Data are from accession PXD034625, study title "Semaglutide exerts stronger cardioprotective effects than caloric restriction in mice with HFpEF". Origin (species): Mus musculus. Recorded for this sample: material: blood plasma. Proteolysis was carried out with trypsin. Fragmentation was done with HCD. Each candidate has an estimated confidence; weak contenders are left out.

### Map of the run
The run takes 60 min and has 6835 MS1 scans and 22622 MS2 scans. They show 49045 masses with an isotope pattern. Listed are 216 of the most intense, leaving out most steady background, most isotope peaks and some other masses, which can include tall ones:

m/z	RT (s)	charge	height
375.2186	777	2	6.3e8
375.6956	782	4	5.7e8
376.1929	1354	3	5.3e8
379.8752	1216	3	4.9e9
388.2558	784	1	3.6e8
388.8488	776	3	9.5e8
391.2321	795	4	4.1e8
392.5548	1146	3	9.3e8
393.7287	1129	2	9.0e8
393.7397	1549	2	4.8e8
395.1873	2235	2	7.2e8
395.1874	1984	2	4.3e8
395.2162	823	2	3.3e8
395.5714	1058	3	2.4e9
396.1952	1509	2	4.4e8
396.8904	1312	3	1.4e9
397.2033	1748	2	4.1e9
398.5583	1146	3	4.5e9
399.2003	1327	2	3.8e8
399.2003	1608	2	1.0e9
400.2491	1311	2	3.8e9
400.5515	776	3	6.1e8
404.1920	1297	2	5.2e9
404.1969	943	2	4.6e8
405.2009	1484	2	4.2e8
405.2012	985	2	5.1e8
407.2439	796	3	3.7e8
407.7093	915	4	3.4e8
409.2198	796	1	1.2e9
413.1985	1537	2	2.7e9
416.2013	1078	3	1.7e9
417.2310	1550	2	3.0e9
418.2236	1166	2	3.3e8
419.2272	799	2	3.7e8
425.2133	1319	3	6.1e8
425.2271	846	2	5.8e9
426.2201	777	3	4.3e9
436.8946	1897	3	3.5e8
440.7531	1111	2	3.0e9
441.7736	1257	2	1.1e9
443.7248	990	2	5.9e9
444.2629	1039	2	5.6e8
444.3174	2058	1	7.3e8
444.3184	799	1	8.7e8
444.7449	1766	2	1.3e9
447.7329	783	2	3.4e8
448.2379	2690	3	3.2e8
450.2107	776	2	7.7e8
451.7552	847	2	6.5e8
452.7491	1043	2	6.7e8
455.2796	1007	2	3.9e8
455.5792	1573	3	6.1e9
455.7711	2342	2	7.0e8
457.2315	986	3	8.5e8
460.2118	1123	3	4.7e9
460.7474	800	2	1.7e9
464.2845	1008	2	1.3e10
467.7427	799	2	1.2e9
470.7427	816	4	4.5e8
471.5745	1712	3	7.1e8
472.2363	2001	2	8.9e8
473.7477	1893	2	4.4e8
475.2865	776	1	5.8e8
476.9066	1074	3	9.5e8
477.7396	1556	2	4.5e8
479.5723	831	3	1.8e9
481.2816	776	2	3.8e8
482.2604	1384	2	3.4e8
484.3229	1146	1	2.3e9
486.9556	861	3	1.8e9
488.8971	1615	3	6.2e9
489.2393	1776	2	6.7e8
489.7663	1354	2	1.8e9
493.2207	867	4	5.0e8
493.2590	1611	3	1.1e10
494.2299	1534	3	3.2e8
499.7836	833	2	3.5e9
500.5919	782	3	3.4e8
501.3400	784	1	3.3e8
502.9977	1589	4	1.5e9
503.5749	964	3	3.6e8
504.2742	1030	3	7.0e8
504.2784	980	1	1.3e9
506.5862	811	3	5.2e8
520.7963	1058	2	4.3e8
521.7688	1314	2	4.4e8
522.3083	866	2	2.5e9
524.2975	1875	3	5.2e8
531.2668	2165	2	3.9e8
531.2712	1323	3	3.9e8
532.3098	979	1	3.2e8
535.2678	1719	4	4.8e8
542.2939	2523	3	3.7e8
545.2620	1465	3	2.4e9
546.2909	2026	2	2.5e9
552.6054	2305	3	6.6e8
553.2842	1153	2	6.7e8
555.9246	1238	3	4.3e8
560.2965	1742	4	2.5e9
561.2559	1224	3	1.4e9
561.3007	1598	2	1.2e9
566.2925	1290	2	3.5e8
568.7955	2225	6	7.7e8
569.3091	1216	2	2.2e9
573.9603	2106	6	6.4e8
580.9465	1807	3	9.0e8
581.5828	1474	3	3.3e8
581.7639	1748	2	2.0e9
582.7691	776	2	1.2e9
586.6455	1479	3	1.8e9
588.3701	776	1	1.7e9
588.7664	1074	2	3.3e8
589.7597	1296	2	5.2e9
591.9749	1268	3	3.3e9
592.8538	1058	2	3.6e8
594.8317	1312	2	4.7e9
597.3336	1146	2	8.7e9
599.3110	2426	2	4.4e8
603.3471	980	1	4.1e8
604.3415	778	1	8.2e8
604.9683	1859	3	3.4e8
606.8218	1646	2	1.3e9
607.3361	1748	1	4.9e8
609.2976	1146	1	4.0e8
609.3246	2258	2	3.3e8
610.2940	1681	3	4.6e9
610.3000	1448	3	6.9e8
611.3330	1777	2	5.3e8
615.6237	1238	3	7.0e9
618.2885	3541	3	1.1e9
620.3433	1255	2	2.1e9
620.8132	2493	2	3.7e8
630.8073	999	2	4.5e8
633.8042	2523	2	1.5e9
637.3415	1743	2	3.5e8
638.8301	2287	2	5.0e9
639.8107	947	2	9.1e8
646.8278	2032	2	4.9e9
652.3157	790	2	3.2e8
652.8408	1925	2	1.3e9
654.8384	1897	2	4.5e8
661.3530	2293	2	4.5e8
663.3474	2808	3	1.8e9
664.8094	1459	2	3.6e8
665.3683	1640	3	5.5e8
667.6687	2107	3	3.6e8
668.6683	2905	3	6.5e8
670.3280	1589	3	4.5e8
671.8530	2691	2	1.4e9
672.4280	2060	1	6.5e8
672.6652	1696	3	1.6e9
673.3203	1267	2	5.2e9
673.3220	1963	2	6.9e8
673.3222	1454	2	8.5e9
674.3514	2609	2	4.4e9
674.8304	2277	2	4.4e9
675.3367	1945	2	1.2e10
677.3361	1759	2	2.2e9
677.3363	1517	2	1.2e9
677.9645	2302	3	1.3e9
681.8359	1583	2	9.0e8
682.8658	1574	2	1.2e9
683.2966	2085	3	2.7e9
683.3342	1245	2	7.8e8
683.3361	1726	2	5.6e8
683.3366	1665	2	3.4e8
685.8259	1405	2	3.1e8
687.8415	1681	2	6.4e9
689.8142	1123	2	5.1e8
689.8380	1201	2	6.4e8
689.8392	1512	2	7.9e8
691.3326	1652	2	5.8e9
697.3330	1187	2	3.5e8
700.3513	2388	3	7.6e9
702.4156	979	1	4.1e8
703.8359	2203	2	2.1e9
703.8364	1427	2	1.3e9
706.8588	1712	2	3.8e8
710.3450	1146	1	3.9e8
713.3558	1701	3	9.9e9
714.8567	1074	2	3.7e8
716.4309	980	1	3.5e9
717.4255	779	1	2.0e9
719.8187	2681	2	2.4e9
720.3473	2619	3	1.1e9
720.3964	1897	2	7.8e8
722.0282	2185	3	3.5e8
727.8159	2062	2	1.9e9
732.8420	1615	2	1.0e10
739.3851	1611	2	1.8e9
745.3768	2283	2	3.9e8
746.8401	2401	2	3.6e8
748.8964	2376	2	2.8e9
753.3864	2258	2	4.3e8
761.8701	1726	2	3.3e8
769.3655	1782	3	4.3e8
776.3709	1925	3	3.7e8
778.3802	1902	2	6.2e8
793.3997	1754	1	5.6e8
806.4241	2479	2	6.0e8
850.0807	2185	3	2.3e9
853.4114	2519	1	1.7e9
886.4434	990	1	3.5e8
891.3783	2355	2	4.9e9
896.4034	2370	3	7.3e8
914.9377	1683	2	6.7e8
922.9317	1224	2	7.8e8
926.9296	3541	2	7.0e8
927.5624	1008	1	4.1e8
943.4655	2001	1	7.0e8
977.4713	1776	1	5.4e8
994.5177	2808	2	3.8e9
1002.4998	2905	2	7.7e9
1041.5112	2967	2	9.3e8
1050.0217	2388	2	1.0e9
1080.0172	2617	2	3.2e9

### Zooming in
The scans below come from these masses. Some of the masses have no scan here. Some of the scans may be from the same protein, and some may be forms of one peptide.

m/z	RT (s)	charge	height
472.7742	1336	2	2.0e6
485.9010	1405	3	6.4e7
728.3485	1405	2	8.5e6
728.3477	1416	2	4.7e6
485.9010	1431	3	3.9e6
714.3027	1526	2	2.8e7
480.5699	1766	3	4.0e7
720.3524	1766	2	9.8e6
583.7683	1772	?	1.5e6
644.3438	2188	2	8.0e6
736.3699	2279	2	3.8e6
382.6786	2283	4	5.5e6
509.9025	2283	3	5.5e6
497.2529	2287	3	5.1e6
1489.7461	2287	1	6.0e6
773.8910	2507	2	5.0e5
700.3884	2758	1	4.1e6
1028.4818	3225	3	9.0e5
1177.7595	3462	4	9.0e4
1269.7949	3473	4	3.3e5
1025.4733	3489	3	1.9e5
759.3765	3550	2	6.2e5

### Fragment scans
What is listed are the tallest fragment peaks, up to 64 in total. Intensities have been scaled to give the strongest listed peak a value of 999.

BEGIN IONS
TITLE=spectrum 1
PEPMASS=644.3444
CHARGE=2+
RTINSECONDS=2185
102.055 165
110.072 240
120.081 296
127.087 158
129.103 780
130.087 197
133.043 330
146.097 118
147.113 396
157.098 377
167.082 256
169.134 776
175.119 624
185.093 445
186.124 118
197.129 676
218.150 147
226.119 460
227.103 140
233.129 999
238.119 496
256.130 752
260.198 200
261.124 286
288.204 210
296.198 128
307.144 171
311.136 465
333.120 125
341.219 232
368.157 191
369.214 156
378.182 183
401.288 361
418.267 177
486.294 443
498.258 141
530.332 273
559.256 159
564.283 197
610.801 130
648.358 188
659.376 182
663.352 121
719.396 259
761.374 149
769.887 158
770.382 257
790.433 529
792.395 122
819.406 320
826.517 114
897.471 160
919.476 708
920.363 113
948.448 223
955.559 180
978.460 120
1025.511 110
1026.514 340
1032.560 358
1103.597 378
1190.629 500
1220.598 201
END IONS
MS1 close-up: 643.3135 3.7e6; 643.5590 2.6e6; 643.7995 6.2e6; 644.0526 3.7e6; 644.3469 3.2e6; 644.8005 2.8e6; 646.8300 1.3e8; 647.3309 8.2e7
Identified fragments: y1 +K at 147.11; y2 +A at 218.15; y4 +SL at 418.27; y6 +TE at 648.36; y7 +A at 719.40; y8 +A at 790.43; y9 +E at 919.48; y10 +L at 1032.56; y11 +A at 1103.60; y12 +S at 1190.63; b2 +PS at 185.09; b3 +A at 256.13; b4 +L at 369.21; b5 +E at 498.26; y1-H2O at 129.10; y1-NH3 at 130.09; b2-H2O at 167.08; b3-H2O at 238.12; a2 at 157.10; a4 at 341.22; imm E at 102.06
Top hit: PSALEAATESLAK, 99%

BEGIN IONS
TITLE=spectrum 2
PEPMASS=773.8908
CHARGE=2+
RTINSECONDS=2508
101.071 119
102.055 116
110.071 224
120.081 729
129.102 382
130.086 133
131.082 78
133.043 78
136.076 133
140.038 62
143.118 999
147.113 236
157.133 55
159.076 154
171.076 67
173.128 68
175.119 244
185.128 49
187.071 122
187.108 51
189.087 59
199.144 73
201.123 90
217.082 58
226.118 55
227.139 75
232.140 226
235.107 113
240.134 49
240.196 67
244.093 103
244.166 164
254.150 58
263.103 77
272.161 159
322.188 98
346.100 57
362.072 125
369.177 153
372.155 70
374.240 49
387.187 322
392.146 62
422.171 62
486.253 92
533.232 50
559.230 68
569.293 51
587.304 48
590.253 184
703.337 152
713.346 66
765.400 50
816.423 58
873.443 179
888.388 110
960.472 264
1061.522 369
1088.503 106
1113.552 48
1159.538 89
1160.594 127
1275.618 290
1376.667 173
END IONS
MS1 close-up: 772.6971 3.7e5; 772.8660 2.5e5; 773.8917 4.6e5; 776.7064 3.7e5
Identified fragments: y1 +R at 175.12; y2 +G at 232.14; y5 +GED at 533.23; y6 +G at 590.25; y7 +L at 703.34; y8 +L at 816.42; y9 +G at 873.44; y10 +S at 960.47; y11 +T at 1061.52; y12 +V at 1160.59; y13 +D at 1275.62; y14 +T at 1376.67; b2 +[Carbamidomethyl]-IT at 272.16; b3 +D at 387.19; b4 +V at 486.25; b5 +T at 587.30; b2-H2O at 254.15; b3-H2O at 369.18; b5-H2O at 569.29; b7-H2O at 713.35; a1 at 143.12; a2 at 244.17; GE-CO internal at 159.08; TS-H2O internal at 171.08; VT-CO internal at 173.13; GE internal at 187.07; TS internal at 189.09; VT internal at 201.12; TD internal at 217.08; GGE internal at 244.09; imm E at 102.06
Top hit: [Carbamidomethyl]-ITDVTSGLLGGEDGR, 80%

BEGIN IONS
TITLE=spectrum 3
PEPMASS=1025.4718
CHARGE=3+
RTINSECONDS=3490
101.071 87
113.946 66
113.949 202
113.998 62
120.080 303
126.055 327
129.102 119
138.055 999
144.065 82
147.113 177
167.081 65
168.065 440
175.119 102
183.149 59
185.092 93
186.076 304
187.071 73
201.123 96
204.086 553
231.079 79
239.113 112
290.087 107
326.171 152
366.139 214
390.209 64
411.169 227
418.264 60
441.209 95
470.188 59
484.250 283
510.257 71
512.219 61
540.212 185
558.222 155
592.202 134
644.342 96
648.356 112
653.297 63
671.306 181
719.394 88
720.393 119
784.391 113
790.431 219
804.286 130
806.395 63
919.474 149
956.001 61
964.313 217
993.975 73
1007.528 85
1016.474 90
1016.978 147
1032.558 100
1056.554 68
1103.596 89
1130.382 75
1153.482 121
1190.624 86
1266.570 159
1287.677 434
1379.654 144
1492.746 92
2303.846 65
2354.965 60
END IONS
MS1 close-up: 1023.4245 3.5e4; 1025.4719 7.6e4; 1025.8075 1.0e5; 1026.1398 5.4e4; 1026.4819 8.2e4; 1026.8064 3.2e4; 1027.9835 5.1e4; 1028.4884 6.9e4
Relative to scan 1, this peptide measures about 1786.72 Da heavier. Shared peaks include that scan's y4, y6, y7, y8, y9, y10, y11 and y12.
Identified fragments: y1 +K at 147.11; y4 +SLA at 418.26; y6 +TE at 648.36; y7 +A at 719.39; y8 +A at 790.43; y9 +E at 919.47; y10 +L at 1032.56; y11 +A at 1103.60; y12 +S at 1190.62; y13 +P at 1287.68; y13²⁺ at 644.34; y20²⁺ at 1007.53; b2 +TH at 239.11; b4 +TT at 441.21; b5 +C[Trioxidation] at 592.20; b7 +PD at 804.29; b8 +C[Carbamidomethyl] at 964.31; y1-H2O at 129.10; y2-NH3 at 201.12; b10-H2O at 1130.38; PID internal at 326.17; PSPID internal at 510.26
Top hit: THTTC[Trioxidation]PDC[Carbamidomethyl]PSPIDLSNPSALEAATESLAK, 90%

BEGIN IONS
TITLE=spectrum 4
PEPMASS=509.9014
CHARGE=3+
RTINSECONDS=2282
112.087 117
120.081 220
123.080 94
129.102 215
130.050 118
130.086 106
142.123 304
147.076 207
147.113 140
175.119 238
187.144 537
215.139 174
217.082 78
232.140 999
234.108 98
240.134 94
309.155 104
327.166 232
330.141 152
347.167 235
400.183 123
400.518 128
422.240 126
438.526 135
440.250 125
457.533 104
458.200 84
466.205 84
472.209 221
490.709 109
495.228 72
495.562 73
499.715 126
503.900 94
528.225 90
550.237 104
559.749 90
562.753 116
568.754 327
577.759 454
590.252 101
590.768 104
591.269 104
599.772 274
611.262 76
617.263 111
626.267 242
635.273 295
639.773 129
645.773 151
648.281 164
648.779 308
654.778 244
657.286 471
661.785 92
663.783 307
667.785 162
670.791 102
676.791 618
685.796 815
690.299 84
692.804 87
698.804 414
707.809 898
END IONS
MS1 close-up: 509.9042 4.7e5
Identified fragments: y1 +R at 175.12; y2 +G at 232.14; y3 +D at 347.17; y10²⁺ at 499.72; y11²⁺ +T at 550.24; y12²⁺ +V at 599.77; y12³⁺ at 400.18; y13²⁺ +D at 657.29; y13³⁺ at 438.53; y14²⁺ +T at 707.81; y14³⁺ at 472.21; b2 +IT at 215.14; y3-NH3 at 330.14; y10-H2O²⁺ at 490.71; y12-H2O²⁺ at 590.77; y13-H2O²⁺ at 648.28; y14-H2O²⁺ at 698.80; a2 at 187.14; precursor-H2O³⁺ at 503.90; TD internal at 217.08; imm R-NH3 at 112.09; y12³⁺ M+1 at 400.52; y12-H2O²⁺ M+1 at 591.27
Top hit: ITDVTSGLLGGEDGR with a calcium ion in place of two protons (+37.947 Da) (unlocalised), 90%

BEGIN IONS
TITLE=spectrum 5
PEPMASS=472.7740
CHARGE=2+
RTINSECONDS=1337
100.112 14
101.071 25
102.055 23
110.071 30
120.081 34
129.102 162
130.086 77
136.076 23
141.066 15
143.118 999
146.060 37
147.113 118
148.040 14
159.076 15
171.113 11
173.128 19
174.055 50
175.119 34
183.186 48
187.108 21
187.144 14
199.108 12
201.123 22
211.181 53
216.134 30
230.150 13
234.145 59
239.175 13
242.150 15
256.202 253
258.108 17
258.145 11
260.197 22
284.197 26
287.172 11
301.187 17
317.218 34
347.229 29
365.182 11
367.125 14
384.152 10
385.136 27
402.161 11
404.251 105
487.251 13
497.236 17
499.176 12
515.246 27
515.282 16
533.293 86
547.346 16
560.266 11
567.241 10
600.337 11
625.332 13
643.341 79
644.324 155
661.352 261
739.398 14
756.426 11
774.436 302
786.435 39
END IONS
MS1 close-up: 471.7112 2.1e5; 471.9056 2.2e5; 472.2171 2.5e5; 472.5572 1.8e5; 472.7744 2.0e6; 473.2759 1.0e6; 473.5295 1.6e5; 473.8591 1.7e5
Identified fragments: y1 +K at 147.11; y2 +L at 260.20; y3 +G at 317.22; y4 +S at 404.25; y5 +E at 533.29; y6 +Q at 661.35; y7 +L at 774.44; b1 +[Carbamidomethyl]-I at 171.11; b2 +L at 284.20; y1-H2O at 129.10; y1-NH3 at 130.09; y5-H2O at 515.28; y5-H2O²⁺ at 258.15; y6-H2O at 643.34; y6-NH3 at 644.32; y7-H2O at 756.43; a1 at 143.12; a2 at 256.20; LQ internal at 242.15; QE internal at 258.11; QESG internal at 402.16; imm Q at 101.07; imm E at 102.06
Top hit: [Carbamidomethyl]-ILQESGLK, 85%

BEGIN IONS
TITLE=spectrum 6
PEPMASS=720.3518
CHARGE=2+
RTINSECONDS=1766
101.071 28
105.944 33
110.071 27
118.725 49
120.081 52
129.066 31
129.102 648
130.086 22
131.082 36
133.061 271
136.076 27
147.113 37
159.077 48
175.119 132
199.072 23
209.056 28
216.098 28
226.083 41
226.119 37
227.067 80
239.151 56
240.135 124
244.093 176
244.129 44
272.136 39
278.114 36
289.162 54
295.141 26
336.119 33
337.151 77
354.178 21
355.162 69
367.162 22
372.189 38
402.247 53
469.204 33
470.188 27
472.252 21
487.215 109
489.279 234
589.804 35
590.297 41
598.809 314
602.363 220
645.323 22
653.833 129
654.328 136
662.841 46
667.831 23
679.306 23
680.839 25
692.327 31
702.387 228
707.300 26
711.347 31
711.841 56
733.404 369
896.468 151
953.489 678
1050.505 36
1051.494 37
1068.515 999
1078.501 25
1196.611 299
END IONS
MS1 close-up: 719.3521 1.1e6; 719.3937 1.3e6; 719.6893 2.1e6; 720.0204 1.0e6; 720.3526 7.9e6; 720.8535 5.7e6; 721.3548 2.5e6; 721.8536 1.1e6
Identified fragments: y1 +R at 175.12; y2 +N at 289.16; y3 +L at 402.25; y4 +S at 489.28; y5 +L at 602.36; y6 +M at 733.40; y7 +Y at 896.47; y8 +G at 953.49; y9 +D at 1068.52; y10 +K at 1196.61; y10²⁺ at 598.81; y11²⁺ +Q at 662.84; b2 +DQ at 244.09; b3 +K at 372.19; b4 +D at 487.22; b6 +GY at 707.30; y2-NH3 at 272.14; y4-NH3 at 472.25; y9-H2O at 1050.51; y9-NH3 at 1051.49; y10-H2O²⁺ at 589.80; y10-NH3²⁺ at 590.30; y11-H2O²⁺ at 653.83; y11-NH3²⁺ at 654.33; b2-H2O at 226.08; b2-NH3 at 227.07; b3-H2O at 354.18; b3-NH3 at 355.16; b4-H2O at 469.20; b4-NH3 at 470.19; a2 at 216.10; a6 at 679.31; precursor-H2O²⁺ at 711.35; precursor-NH3²⁺ at 711.84; KD internal at 244.13; DGY internal at 336.12; imm Q at 101.07; imm Y at 136.08
Top hit: DQKDGYMLSLNR, 99%

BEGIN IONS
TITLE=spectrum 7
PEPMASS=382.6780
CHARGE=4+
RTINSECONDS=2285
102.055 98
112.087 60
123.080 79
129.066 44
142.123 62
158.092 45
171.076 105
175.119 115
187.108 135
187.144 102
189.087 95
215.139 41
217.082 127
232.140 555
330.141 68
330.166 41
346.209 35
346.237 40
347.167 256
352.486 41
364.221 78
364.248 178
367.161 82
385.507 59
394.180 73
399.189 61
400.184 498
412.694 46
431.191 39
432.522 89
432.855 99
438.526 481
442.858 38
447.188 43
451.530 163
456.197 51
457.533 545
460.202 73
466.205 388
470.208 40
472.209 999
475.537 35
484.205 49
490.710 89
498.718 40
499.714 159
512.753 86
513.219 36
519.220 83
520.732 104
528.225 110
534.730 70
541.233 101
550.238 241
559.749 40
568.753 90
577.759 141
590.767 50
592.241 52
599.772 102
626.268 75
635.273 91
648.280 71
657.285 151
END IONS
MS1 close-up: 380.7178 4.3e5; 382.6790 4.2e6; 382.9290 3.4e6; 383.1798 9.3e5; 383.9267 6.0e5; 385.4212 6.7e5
Same neutral mass as scan 4, at another charge and at about the same time. Recurring here: scan 4's b2, y1, y2, y3, y10²⁺, y11²⁺, y12²⁺ and y13²⁺.
Identified fragments: y1 +R at 175.12; y2 +G at 232.14; y3 +D at 347.17; y9²⁺ at 456.20; y10²⁺ +S at 499.71; y11²⁺ +T at 550.24; y12²⁺ +V at 599.77; y13²⁺ +D at 657.29; b2 +IT at 215.14; b3 +D at 330.17; y1-NH3 at 158.09; y3-NH3 at 330.14; y9-H2O²⁺ at 447.19; y10-H2O²⁺ at 490.71; y11-H2O²⁺ at 541.23; y12-H2O²⁺ at 590.77; y13-H2O²⁺ at 648.28; a2 at 187.14; imm R-NH3 at 112.09
Top hit: ITDVTSGLLGGEDGR with a calcium ion in place of two protons (+37.947 Da); the site is not settled, 90%

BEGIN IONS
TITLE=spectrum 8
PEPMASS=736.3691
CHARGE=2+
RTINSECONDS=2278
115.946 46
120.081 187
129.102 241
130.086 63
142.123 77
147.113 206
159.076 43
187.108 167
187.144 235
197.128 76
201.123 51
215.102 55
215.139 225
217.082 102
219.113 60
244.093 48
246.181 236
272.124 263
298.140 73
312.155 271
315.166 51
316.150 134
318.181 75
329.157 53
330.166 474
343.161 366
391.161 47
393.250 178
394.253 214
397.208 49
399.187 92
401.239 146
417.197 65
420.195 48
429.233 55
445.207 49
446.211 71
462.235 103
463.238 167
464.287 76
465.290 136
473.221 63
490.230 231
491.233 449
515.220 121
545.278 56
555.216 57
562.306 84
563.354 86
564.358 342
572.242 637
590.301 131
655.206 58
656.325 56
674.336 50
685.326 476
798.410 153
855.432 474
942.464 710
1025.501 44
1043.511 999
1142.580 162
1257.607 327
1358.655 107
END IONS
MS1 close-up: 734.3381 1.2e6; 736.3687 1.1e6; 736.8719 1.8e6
Identified fragments: y3 +D[Dehydrated]GR at 329.16; y5 +GE at 515.22; y6 +G at 572.24; y7 +L at 685.33; y8 +L at 798.41; y9 +G at 855.43; y10 +S at 942.46; y11 +T at 1043.51; y12 +V at 1142.58; y13 +D at 1257.61; y14 +T at 1358.66; b2 +IT at 215.14; b3 +D at 330.17; b4 +V at 429.23; b7 +TSG at 674.34; y6-NH3 at 555.22; y11-H2O at 1025.50; b2-H2O at 197.13; b3-H2O at 312.16; b7-H2O at 656.33; a2 at 187.14; a4 at 401.24; DV-CO internal at 187.11; VT internal at 201.12; DV internal at 215.10; TD internal at 217.08; GGE internal at 244.09; TDV-H2O internal at 298.14; TDV internal at 316.15; TDVT internal at 417.20
Top hit: ITDVTSGLLGGED[Dehydrated]GR, 85%

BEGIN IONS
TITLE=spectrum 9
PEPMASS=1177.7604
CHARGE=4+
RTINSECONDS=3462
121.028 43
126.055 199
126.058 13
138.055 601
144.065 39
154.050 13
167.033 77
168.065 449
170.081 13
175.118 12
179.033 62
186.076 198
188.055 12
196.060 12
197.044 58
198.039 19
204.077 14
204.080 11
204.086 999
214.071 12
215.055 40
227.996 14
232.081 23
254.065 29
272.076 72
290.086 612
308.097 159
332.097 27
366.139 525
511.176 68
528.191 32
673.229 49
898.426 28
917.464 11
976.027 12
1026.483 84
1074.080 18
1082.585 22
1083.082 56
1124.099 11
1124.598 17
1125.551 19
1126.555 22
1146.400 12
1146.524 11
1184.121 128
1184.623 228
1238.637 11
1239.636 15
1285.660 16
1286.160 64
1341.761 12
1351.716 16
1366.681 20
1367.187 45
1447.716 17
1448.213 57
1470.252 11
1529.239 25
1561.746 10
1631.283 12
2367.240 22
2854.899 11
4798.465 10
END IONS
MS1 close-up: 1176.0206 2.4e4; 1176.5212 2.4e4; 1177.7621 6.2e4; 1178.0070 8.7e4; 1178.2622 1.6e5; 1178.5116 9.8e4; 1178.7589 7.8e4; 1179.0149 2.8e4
Identified fragments: y8 at 898.43; y10 +GA at 1026.48; y11 +V at 1125.55; y12 +L at 1238.64; y13 +L at 1351.72; y19²⁺ at 976.03; ox HexNAc fragment at 138.06; ox HexNAc fragment at 144.07; ox HexNAc-2H2O at 168.07; ox HexNAc-H2O at 186.08; ox HexNAc at 204.09; ox NeuGc-H2O at 290.09; ox NeuGc at 308.10; ox HexHexNAc at 366.14; ox Hex2HexNAc at 528.19; Y0²⁺ at 1082.59; Y1²⁺ at 1184.12; Y2²⁺ at 1285.66; Y3²⁺ at 1366.68; Y4²⁺ at 1447.72; Y1 at 2367.24; Y0²⁺ M+1 at 1083.08; y11 M+1 at 1126.56; Y1²⁺ M+1 at 1184.62; y12 M+1 at 1239.64; Y3²⁺ M+1 at 1367.19; Y4²⁺ M+1 at 1448.21
Top hit: VN[Glycan:HexNAc4Hex5NeuGc3]GTLTQVLLVGAPTHDDVSK, 90%

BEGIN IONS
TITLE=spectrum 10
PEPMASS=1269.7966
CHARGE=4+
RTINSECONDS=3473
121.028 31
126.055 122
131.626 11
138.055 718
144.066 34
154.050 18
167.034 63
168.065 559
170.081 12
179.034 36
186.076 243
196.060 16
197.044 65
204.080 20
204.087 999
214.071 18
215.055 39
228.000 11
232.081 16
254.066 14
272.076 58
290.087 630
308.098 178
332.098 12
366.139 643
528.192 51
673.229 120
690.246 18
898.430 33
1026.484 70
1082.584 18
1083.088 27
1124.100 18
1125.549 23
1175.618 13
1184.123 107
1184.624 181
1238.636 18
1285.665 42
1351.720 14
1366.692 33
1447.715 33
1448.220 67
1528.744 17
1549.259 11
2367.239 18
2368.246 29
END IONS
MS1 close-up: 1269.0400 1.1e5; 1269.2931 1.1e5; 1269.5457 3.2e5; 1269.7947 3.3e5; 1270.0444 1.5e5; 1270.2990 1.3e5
Identified fragments: y8 at 898.43; y10 +GA at 1026.48; y11 +V at 1125.55; y12 +L at 1238.64; y13 +L at 1351.72; ox HexNAc fragment at 138.06; ox HexNAc fragment at 144.07; ox HexNAc-2H2O at 168.07; ox HexNAc-H2O at 186.08; ox HexNAc at 204.09; ox NeuGc-H2O at 290.09; ox NeuGc at 308.10; ox HexHexNAc at 366.14; ox Hex2HexNAc at 528.19; Y0²⁺ at 1082.58; Y1²⁺ at 1184.12; Y2²⁺ at 1285.67; Y3²⁺ at 1366.69; Y4²⁺ at 1447.72; Y5²⁺ at 1528.74; Y1 at 2367.24; Y0²⁺ M+1 at 1083.09; Y1²⁺ M+1 at 1184.62; Y4²⁺ M+1 at 1448.22; Y1 M+1 at 2368.25
Top hit: VNGTLTQVLLVGAPTHDDVSK, glycosylated (about 2910 Da of glycan, composition uncertain), taking the precursor as the M+2 isotope peak, 90%

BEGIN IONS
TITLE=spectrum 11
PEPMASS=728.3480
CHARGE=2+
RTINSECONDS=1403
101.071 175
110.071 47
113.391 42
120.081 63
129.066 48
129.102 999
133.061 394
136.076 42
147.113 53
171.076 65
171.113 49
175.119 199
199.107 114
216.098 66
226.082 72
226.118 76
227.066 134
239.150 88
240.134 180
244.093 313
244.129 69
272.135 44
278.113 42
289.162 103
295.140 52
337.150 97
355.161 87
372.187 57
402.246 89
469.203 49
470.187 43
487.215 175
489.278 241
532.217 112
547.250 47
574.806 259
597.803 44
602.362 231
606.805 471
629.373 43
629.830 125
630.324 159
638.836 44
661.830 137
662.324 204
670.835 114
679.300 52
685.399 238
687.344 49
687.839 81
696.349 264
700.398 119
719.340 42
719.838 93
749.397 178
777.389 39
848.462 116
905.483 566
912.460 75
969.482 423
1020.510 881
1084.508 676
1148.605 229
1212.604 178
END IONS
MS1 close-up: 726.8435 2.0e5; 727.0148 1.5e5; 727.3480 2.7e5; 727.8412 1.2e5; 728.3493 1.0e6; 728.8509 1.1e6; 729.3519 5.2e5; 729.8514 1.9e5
Compared with scan 6, the neutral mass is about 15.99 Da heavier. Recurring here: scan 6's b2, b3, b4, y1, y2, y3, y4 and y5. Shifted by that mass: that scan's y6 to 749.40, y7 to 912.46, y8 to 969.48, y9 to 1084.51, y10 to 1212.60.
Identified fragments: y1 +R at 175.12; y2 +N at 289.16; y3 +L at 402.25; y4 +S at 489.28; y5 +L at 602.36; y6 +M[Oxidation] at 749.40; y7 +Y at 912.46; y8 +G at 969.48; y9 +D at 1084.51; y10 +K at 1212.60; y10²⁺ at 606.81; y11²⁺ +Q at 670.84; b2 +DQ at 244.09; b3 +K at 372.19; b4 +D at 487.22; y2-NH3 at 272.14; y6-CH4SO at 685.40; y7-CH4SO at 848.46; y8-CH4SO at 905.48; y9-CH4SO at 1020.51; y10-CH4SO at 1148.61; y10-CH4SO²⁺ at 574.81; y10-H2O²⁺ at 597.80; y11-CH4SO²⁺ at 638.84; y11-H2O²⁺ at 661.83; y11-NH3²⁺ at 662.32; b2-H2O at 226.08; b2-NH3 at 227.07; b3-NH3 at 355.16; b4-H2O at 469.20; b4-NH3 at 470.19; a2 at 216.10; precursor-CH4SO²⁺ at 696.35; precursor-H2O²⁺ at 719.34; precursor-NH3²⁺ at 719.84; KD internal at 244.13; imm Q at 101.07; imm Y at 136.08
Top hit: DQKDGYM[Oxidation]LSLNR, 99%

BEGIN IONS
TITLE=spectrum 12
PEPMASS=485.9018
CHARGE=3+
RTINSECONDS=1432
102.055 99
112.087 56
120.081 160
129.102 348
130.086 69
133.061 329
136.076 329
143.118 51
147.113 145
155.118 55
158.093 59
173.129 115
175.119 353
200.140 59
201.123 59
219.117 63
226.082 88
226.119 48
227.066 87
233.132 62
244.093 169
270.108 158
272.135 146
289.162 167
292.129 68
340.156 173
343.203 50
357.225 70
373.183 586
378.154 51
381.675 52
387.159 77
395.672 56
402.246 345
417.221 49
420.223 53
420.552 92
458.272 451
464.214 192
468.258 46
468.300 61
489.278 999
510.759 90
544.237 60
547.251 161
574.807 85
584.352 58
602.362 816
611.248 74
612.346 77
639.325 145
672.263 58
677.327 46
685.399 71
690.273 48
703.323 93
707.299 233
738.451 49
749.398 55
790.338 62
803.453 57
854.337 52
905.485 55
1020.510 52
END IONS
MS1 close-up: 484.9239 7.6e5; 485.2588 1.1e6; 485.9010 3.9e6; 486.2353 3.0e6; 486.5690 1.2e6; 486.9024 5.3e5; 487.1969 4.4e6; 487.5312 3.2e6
The same neutral mass as scan 11, at another charge and at about the same time. The peaks in common include scan 11's b2, y1, y2, y3, y4, y5 and y6.
Identified fragments: y1 +R at 175.12; y2 +N at 289.16; y3 +L at 402.25; y4 +S at 489.28; y5 +L at 602.36; y6 +M[Oxidation] at 749.40; b2 +DQ at 244.09; b5 +KDG at 544.24; b6 +Y at 707.30; b7 +M[Oxidation] at 854.34; y1-NH3 at 158.09; y2-NH3 at 272.14; y5-H2O at 584.35; y6-CH4SO at 685.40; y8-CH4SO at 905.49; y9-CH4SO at 1020.51; b2-H2O at 226.08; b2-NH3 at 227.07; b6-NH3 at 690.27; b7-CH4SO at 790.34; LS-CO internal at 173.13; LS internal at 201.12; KDGY internal at 464.21; imm R-NH3 at 112.09; imm Y at 136.08
Top hit: DQKDGYM[Oxidation]LSLNR, 99%

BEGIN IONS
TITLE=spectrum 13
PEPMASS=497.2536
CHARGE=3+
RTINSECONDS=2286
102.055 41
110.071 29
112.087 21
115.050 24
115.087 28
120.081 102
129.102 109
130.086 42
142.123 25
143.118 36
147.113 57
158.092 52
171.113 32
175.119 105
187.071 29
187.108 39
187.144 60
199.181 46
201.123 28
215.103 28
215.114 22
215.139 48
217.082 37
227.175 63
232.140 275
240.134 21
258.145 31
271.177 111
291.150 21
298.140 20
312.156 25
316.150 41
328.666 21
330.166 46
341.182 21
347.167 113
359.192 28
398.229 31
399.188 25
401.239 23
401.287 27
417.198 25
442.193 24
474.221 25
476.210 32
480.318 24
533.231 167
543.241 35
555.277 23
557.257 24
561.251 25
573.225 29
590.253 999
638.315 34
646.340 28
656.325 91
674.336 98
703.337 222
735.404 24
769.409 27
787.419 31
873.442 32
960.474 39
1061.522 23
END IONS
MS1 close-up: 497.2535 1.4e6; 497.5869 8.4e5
Compared with scan 8, the neutral mass is about 18.02 Da heavier. Recurring here: scan 8's b2, b3 and b7. Moved by the same mass: scan 8's y3 to 347.17, y5 to 533.23, y6 to 590.25, y7 to 703.34, y9 to 873.44.
Identified fragments: y1 +R at 175.12; y2 +G at 232.14; y3 +D at 347.17; y4 +E at 476.21; y5 +G at 533.23; y6 +G at 590.25; y7 +L at 703.34; y9 +GL at 873.44; y10 +S at 960.47; y11 +T at 1061.52; y13²⁺ +DV at 638.32; b2 +IT at 215.14; b3 +D at 330.17; b7 at 674.34; b8 +L at 787.42; y1-NH3 at 158.09; y2-NH3 at 215.11; y6-NH3 at 573.23; b3-H2O at 312.16; b7-H2O at 656.33; b8-H2O at 769.41; a2 at 187.14; a7 at 646.34; GG internal at 115.05; GL-CO internal at 143.12; GL internal at 171.11; GE internal at 187.07; DV-CO internal at 187.11; LL-CO internal at 199.18; VT internal at 201.12; DV internal at 215.10; TD internal at 217.08; LL internal at 227.18; SGL-H2O internal at 240.13; SGL internal at 258.15; TDV-H2O internal at 298.14; TDV internal at 316.15; TSGL internal at 359.19; TDVT internal at 417.20; imm E at 102.06; imm R-NH3 at 112.09
Top hit: ITDVTSGLLGGEDGR, 99%

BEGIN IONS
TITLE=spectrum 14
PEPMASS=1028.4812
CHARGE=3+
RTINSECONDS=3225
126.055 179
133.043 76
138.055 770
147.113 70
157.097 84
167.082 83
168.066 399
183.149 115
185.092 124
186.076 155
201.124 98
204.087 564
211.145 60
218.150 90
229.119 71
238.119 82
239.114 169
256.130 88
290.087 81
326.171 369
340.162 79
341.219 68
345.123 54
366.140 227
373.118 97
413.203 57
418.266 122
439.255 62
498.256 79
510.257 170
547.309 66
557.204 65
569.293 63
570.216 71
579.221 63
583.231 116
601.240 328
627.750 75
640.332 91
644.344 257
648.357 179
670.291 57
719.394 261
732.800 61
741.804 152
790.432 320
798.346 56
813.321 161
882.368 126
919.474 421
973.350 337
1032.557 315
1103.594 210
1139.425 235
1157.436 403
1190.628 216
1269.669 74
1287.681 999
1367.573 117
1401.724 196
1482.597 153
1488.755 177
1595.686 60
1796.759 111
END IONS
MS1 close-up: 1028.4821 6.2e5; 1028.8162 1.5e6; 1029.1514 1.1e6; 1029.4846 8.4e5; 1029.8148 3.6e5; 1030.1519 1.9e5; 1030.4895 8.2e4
Compared with scan 3, this peptide measures about 9.03 Da heavier. Shared peaks include that scan's y7, y8, y9, y10, y11, y12, y13 and y13²⁺. Moved by the same mass: scan 3's b5 to 601.24, b7 to 813.32, b8 to 973.35.
Identified fragments: y1 +K at 147.11; y2 +A at 218.15; y4 +SL at 418.27; y5 +E at 547.31; y6 +T at 648.36; y7 +A at 719.39; y8 +A at 790.43; y9 +E at 919.47; y10 +L at 1032.56; y11 +A at 1103.59; y12 +S at 1190.63; y13 +P at 1287.68; y13²⁺ at 644.34; y14 +N at 1401.72; y15 +S at 1488.76; b2 +TH at 239.11; b3 +T at 340.16; b5 +TC[Carbamidomethyl] at 601.24; b7 +PD at 813.32; b8 +C[Carbamidomethyl] at 973.35; b10 +PS at 1157.44; b10²⁺ at 579.22; b11²⁺ +P at 627.75; b12 +I at 1367.57; b13 +D at 1482.60; b13²⁺ at 741.80; b14 +L at 1595.69; b14²⁺ at 798.35; b16 +SN at 1796.76; y2-NH3 at 201.12; y13-H2O at 1269.67; b5-H2O at 583.23; b10-H2O at 1139.43; b10-H2O²⁺ at 570.22; b13-H2O²⁺ at 732.80; PS-CO internal at 157.10; PS-H2O internal at 167.08; PI-CO internal at 183.15; PS internal at 185.09; PI internal at 211.15; ID internal at 229.12; PSA-H2O internal at 238.12; PSA internal at 256.13; PID internal at 326.17; C[Carbamidomethyl]PS internal at 345.12; C[Carbamidomethyl]PD internal at 373.12; SPID internal at 413.20; PIDL internal at 439.26; PSALE internal at 498.26; PSPID internal at 510.26; PDC[Carbamidomethyl]PS internal at 557.20; PSALEA internal at 569.29; PIDLSN internal at 640.33; imm C(cam) at 133.04
Top hit: THTTC[Carbamidomethyl]PDC[Carbamidomethyl]PSPIDLSNPSALEAATESLAK, 99%

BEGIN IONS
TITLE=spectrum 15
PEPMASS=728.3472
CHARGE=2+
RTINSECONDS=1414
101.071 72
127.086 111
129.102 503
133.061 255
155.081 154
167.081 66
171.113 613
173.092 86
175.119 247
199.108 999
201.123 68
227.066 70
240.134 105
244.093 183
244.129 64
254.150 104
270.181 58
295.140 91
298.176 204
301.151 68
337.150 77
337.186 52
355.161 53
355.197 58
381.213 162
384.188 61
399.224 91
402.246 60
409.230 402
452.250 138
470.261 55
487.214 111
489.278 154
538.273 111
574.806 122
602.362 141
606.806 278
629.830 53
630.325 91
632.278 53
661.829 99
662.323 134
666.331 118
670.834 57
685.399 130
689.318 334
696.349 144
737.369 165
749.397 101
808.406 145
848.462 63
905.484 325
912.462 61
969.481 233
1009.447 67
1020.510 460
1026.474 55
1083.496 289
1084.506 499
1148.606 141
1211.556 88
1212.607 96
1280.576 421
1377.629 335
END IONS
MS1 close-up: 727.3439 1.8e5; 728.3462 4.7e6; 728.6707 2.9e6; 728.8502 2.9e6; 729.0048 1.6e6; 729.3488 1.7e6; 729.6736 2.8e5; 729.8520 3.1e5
The same precursor as scan 11 and at about the same time. Recurring here: that scan's y5, y6, y7, y8, y9, y10, y10²⁺ and y11²⁺.
Identified fragments: y1 +R at 175.12; y3 +LN at 402.25; y4 +S at 489.28; y5 +L at 602.36; y6 +M[Oxidation] at 749.40; y7 +Y at 912.46; y8 +G at 969.48; y9 +D at 1084.51; y10 +K at 1212.61; y10²⁺ at 606.81; y11²⁺ +Q at 670.83; b2 +DQ at 244.09; b4 +KD at 487.21; y6-CH4SO at 685.40; y7-CH4SO at 848.46; y8-CH4SO at 905.48; y9-CH4SO at 1020.51; y10-CH4SO at 1148.61; y10-CH4SO²⁺ at 574.81; y11-H2O²⁺ at 661.83; y11-NH3²⁺ at 662.32; b2-NH3 at 227.07; b3-NH3 at 355.16; precursor-CH4SO²⁺ at 696.35; KDG internal at 301.15; imm Q at 101.07
Top hit: DQKDGYM[Oxidation]LSLNR, 99%

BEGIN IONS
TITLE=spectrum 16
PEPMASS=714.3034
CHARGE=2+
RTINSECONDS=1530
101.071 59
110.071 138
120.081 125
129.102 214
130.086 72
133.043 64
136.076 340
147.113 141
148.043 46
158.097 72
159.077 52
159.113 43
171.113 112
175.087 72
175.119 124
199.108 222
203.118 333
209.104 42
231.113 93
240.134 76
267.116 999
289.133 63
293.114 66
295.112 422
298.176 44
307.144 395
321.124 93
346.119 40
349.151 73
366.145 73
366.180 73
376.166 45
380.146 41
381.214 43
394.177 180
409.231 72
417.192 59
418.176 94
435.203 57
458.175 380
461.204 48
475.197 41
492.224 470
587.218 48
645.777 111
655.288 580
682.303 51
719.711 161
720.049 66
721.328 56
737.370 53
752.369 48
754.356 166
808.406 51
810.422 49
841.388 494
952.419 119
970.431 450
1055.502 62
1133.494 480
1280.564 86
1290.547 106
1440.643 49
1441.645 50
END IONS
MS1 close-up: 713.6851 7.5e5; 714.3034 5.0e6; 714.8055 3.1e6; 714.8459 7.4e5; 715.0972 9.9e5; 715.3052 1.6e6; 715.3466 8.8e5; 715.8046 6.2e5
Identified fragments: y1 +K at 147.11; y2 +C[Carbamidomethyl] at 307.14; y3 +Q at 435.20; y4 +G at 492.22; y5 +Y at 655.29; y6 +V at 754.36; y7 +S at 841.39; y8 +E at 970.43; y9 +Y at 1133.49; y10 +F at 1280.56; b2 +M[Oxidation]F at 295.11; b3 +Y at 458.18; b4 +E at 587.22; y1-H2O at 129.10; y1-NH3 at 130.09; y2-H2O at 289.13; y3-H2O at 417.19; y3-NH3 at 418.18; y4-NH3 at 475.20; y8-H2O at 952.42; b2-CH4SO at 231.11; b3-CH4SO at 394.18; a2 at 267.12; precursor-CH4SO²⁺ at 682.30; YE internal at 293.11; GQC[Carbamidomethyl] internal at 346.12; YGQ internal at 349.15; YES internal at 380.15; imm Q at 101.07; imm F at 120.08; imm C(cam) at 133.04; imm Y at 136.08
Top hit: M[Oxidation]FYESVYGQC[Carbamidomethyl]K, 99%

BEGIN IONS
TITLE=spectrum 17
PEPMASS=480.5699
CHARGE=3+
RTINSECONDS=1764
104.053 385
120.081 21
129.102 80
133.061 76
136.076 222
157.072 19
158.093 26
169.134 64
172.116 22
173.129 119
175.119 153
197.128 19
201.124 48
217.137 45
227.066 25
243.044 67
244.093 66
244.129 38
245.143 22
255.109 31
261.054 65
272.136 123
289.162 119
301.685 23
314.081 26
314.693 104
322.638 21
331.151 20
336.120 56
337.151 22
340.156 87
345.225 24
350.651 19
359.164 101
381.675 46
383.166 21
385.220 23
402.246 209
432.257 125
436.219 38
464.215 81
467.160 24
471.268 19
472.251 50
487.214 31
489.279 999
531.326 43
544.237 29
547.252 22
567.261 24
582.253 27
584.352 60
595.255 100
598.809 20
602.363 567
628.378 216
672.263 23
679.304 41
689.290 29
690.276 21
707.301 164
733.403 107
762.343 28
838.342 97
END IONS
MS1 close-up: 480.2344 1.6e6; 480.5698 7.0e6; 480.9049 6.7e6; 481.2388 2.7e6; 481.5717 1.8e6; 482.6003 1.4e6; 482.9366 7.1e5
Same neutral mass as scan 6, at another charge and at about the same time. Recurring here: that scan's b6, y1, y2, y3, y4, y5, y6 and y10²⁺.
Identified fragments: y1 +R at 175.12; y2 +N at 289.16; y3 +L at 402.25; y4 +S at 489.28; y4²⁺ at 245.14; y5 +L at 602.36; y5²⁺ at 301.69; y6 +M at 733.40; y10²⁺ at 598.81; b2 +DQ at 244.09; b4 +KD at 487.21; b5 +G at 544.24; b6 +Y at 707.30; b7 +M at 838.34; y1-NH3 at 158.09; y2-NH3 at 272.14; y3-NH3 at 385.22; y4-H2O at 471.27; y4-NH3 at 472.25; y5-H2O at 584.35; b2-NH3 at 227.07; b6-H2O at 689.29; b6-NH3 at 690.28; a6 at 679.30; LS-CO internal at 173.13; LS internal at 201.12; KD internal at 244.13; DGY internal at 336.12; KDGY internal at 464.22; DGYM internal at 467.16; imm M at 104.05; imm Y at 136.08
Top hit: DQKDGYMLSLNR, 99%

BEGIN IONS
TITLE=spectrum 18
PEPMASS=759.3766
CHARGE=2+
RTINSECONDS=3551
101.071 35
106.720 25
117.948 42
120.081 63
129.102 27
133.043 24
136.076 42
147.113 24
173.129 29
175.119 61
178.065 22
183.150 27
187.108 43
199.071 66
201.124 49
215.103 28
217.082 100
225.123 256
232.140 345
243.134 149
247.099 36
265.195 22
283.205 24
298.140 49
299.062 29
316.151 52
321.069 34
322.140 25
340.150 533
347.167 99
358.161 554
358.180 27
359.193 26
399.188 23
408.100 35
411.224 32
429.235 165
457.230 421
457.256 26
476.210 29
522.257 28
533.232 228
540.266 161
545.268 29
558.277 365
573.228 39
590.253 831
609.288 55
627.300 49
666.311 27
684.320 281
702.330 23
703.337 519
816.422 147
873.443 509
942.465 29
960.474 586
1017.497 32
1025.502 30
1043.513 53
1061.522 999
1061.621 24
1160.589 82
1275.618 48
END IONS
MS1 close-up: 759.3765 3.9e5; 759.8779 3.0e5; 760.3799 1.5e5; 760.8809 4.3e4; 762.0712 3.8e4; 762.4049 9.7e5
Compared with scan 13, this peptide measures about 28.00 Da heavier. Recurring here: scan 13's y3, y4, y5, y6, y7, y9, y10 and y11. Shifted by that mass: that scan's b2 to 243.13, b3 to 358.16, b7 to 702.33.
Identified fragments: y1 +R at 175.12; y2 +G at 232.14; y3 +D at 347.17; y4 +E at 476.21; y5 +G at 533.23; y6 +G at 590.25; y7 +L at 703.34; y8 +L at 816.42; y9 +G at 873.44; y10 +S at 960.47; y11 +T at 1061.52; y12 +V at 1160.59; y13 +D at 1275.62; b2 +[Formyl]-IT at 243.13; b3 +D at 358.16; b4 +V at 457.23; b5 +T at 558.28; b7 +SG at 702.33; y6-NH3 at 573.23; y10-H2O at 942.47; y11-H2O at 1043.51; y11-H2O²⁺ at 522.26; b2-H2O at 225.12; b3-H2O at 340.15; b5-H2O at 540.27; b6-H2O at 627.30; b7-H2O at 684.32; a4 at 429.24; VT-CO internal at 173.13; DV-CO internal at 187.11; TD-H2O internal at 199.07; VT internal at 201.12; DV internal at 215.10; TD internal at 217.08; TDV-H2O internal at 298.14; TDV internal at 316.15; TSGL internal at 359.19
Top hit: [Formyl]-ITDVTSGLLGGEDGR, 90%

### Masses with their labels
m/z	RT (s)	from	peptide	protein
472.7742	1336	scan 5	[Carbamidomethyl]-ILQESGLK	Blvrb
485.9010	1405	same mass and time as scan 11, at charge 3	DQKDGYM[Oxidation]LSLNR	Fetub
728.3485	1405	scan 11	DQKDGYM[Oxidation]LSLNR	Fetub
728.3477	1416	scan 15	DQKDGYM[Oxidation]LSLNR	Fetub
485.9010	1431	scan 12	DQKDGYM[Oxidation]LSLNR	Fetub
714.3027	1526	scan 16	M[Oxidation]FYESVYGQC[Carbamidomethyl]K	Fetub
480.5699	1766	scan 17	DQKDGYMLSLNR	Fetub
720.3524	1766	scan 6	DQKDGYMLSLNR	Fetub
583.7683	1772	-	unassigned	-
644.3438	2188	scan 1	PSALEAATESLAK	Fetub
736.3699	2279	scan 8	ITDVTSGLLGGED[Dehydrated]GR	Gpld1
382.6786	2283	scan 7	ITDVTSGLLGGEDGR plus a calcium ion in place of two protons (+37.947 Da), site not determined	Gpld1
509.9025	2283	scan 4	ITDVTSGLLGGEDGR with a calcium ion in place of two protons (+37.947 Da); the site is not settled	Gpld1
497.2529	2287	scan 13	ITDVTSGLLGGEDGR	Gpld1
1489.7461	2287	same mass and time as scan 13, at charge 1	ITDVTSGLLGGEDGR	Gpld1
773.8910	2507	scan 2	[Carbamidomethyl]-ITDVTSGLLGGEDGR (uncertain)	Gpld1, if the peptide is right
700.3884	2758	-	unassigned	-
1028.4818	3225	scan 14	THTTC[Carbamidomethyl]PDC[Carbamidomethyl]PSPIDLSNPSALEAATESLAK	Fetub
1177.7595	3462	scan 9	VN[Glycan:HexNAc4Hex5NeuGc3]GTLTQVLLVGAPTHDDVSK	Gpld1
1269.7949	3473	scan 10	VNGTLTQVLLVGAPTHDDVSK with an N-glycan of about 2910 Da, composition not settled, taking the precursor as the M+2 isotope peak	Gpld1
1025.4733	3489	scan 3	THTTC[Trioxidation]PDC[Carbamidomethyl]PSPIDLSNPSALEAATESLAK	Fetub
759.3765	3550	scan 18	[Formyl]-ITDVTSGLLGGEDGR	Gpld1

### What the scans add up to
- Scans 1, 3, 6, 11, 12, 14, 15, 16 and 17: 4 peptides of Fetuin-B (Fetub, Q9QXC1). These scans cover residues 58-69, 111-121 and 150-178 of its 388 residues.
- Scans 4, 7, 8, 9, 10, 13 and 18: 2 peptides of Phosphatidylinositol-glycan-specific phospholipase D (Gpld1, O70362). These scans cover residues 654-674 and 740-754 of its 837 residues. Scan 2 may belong here too.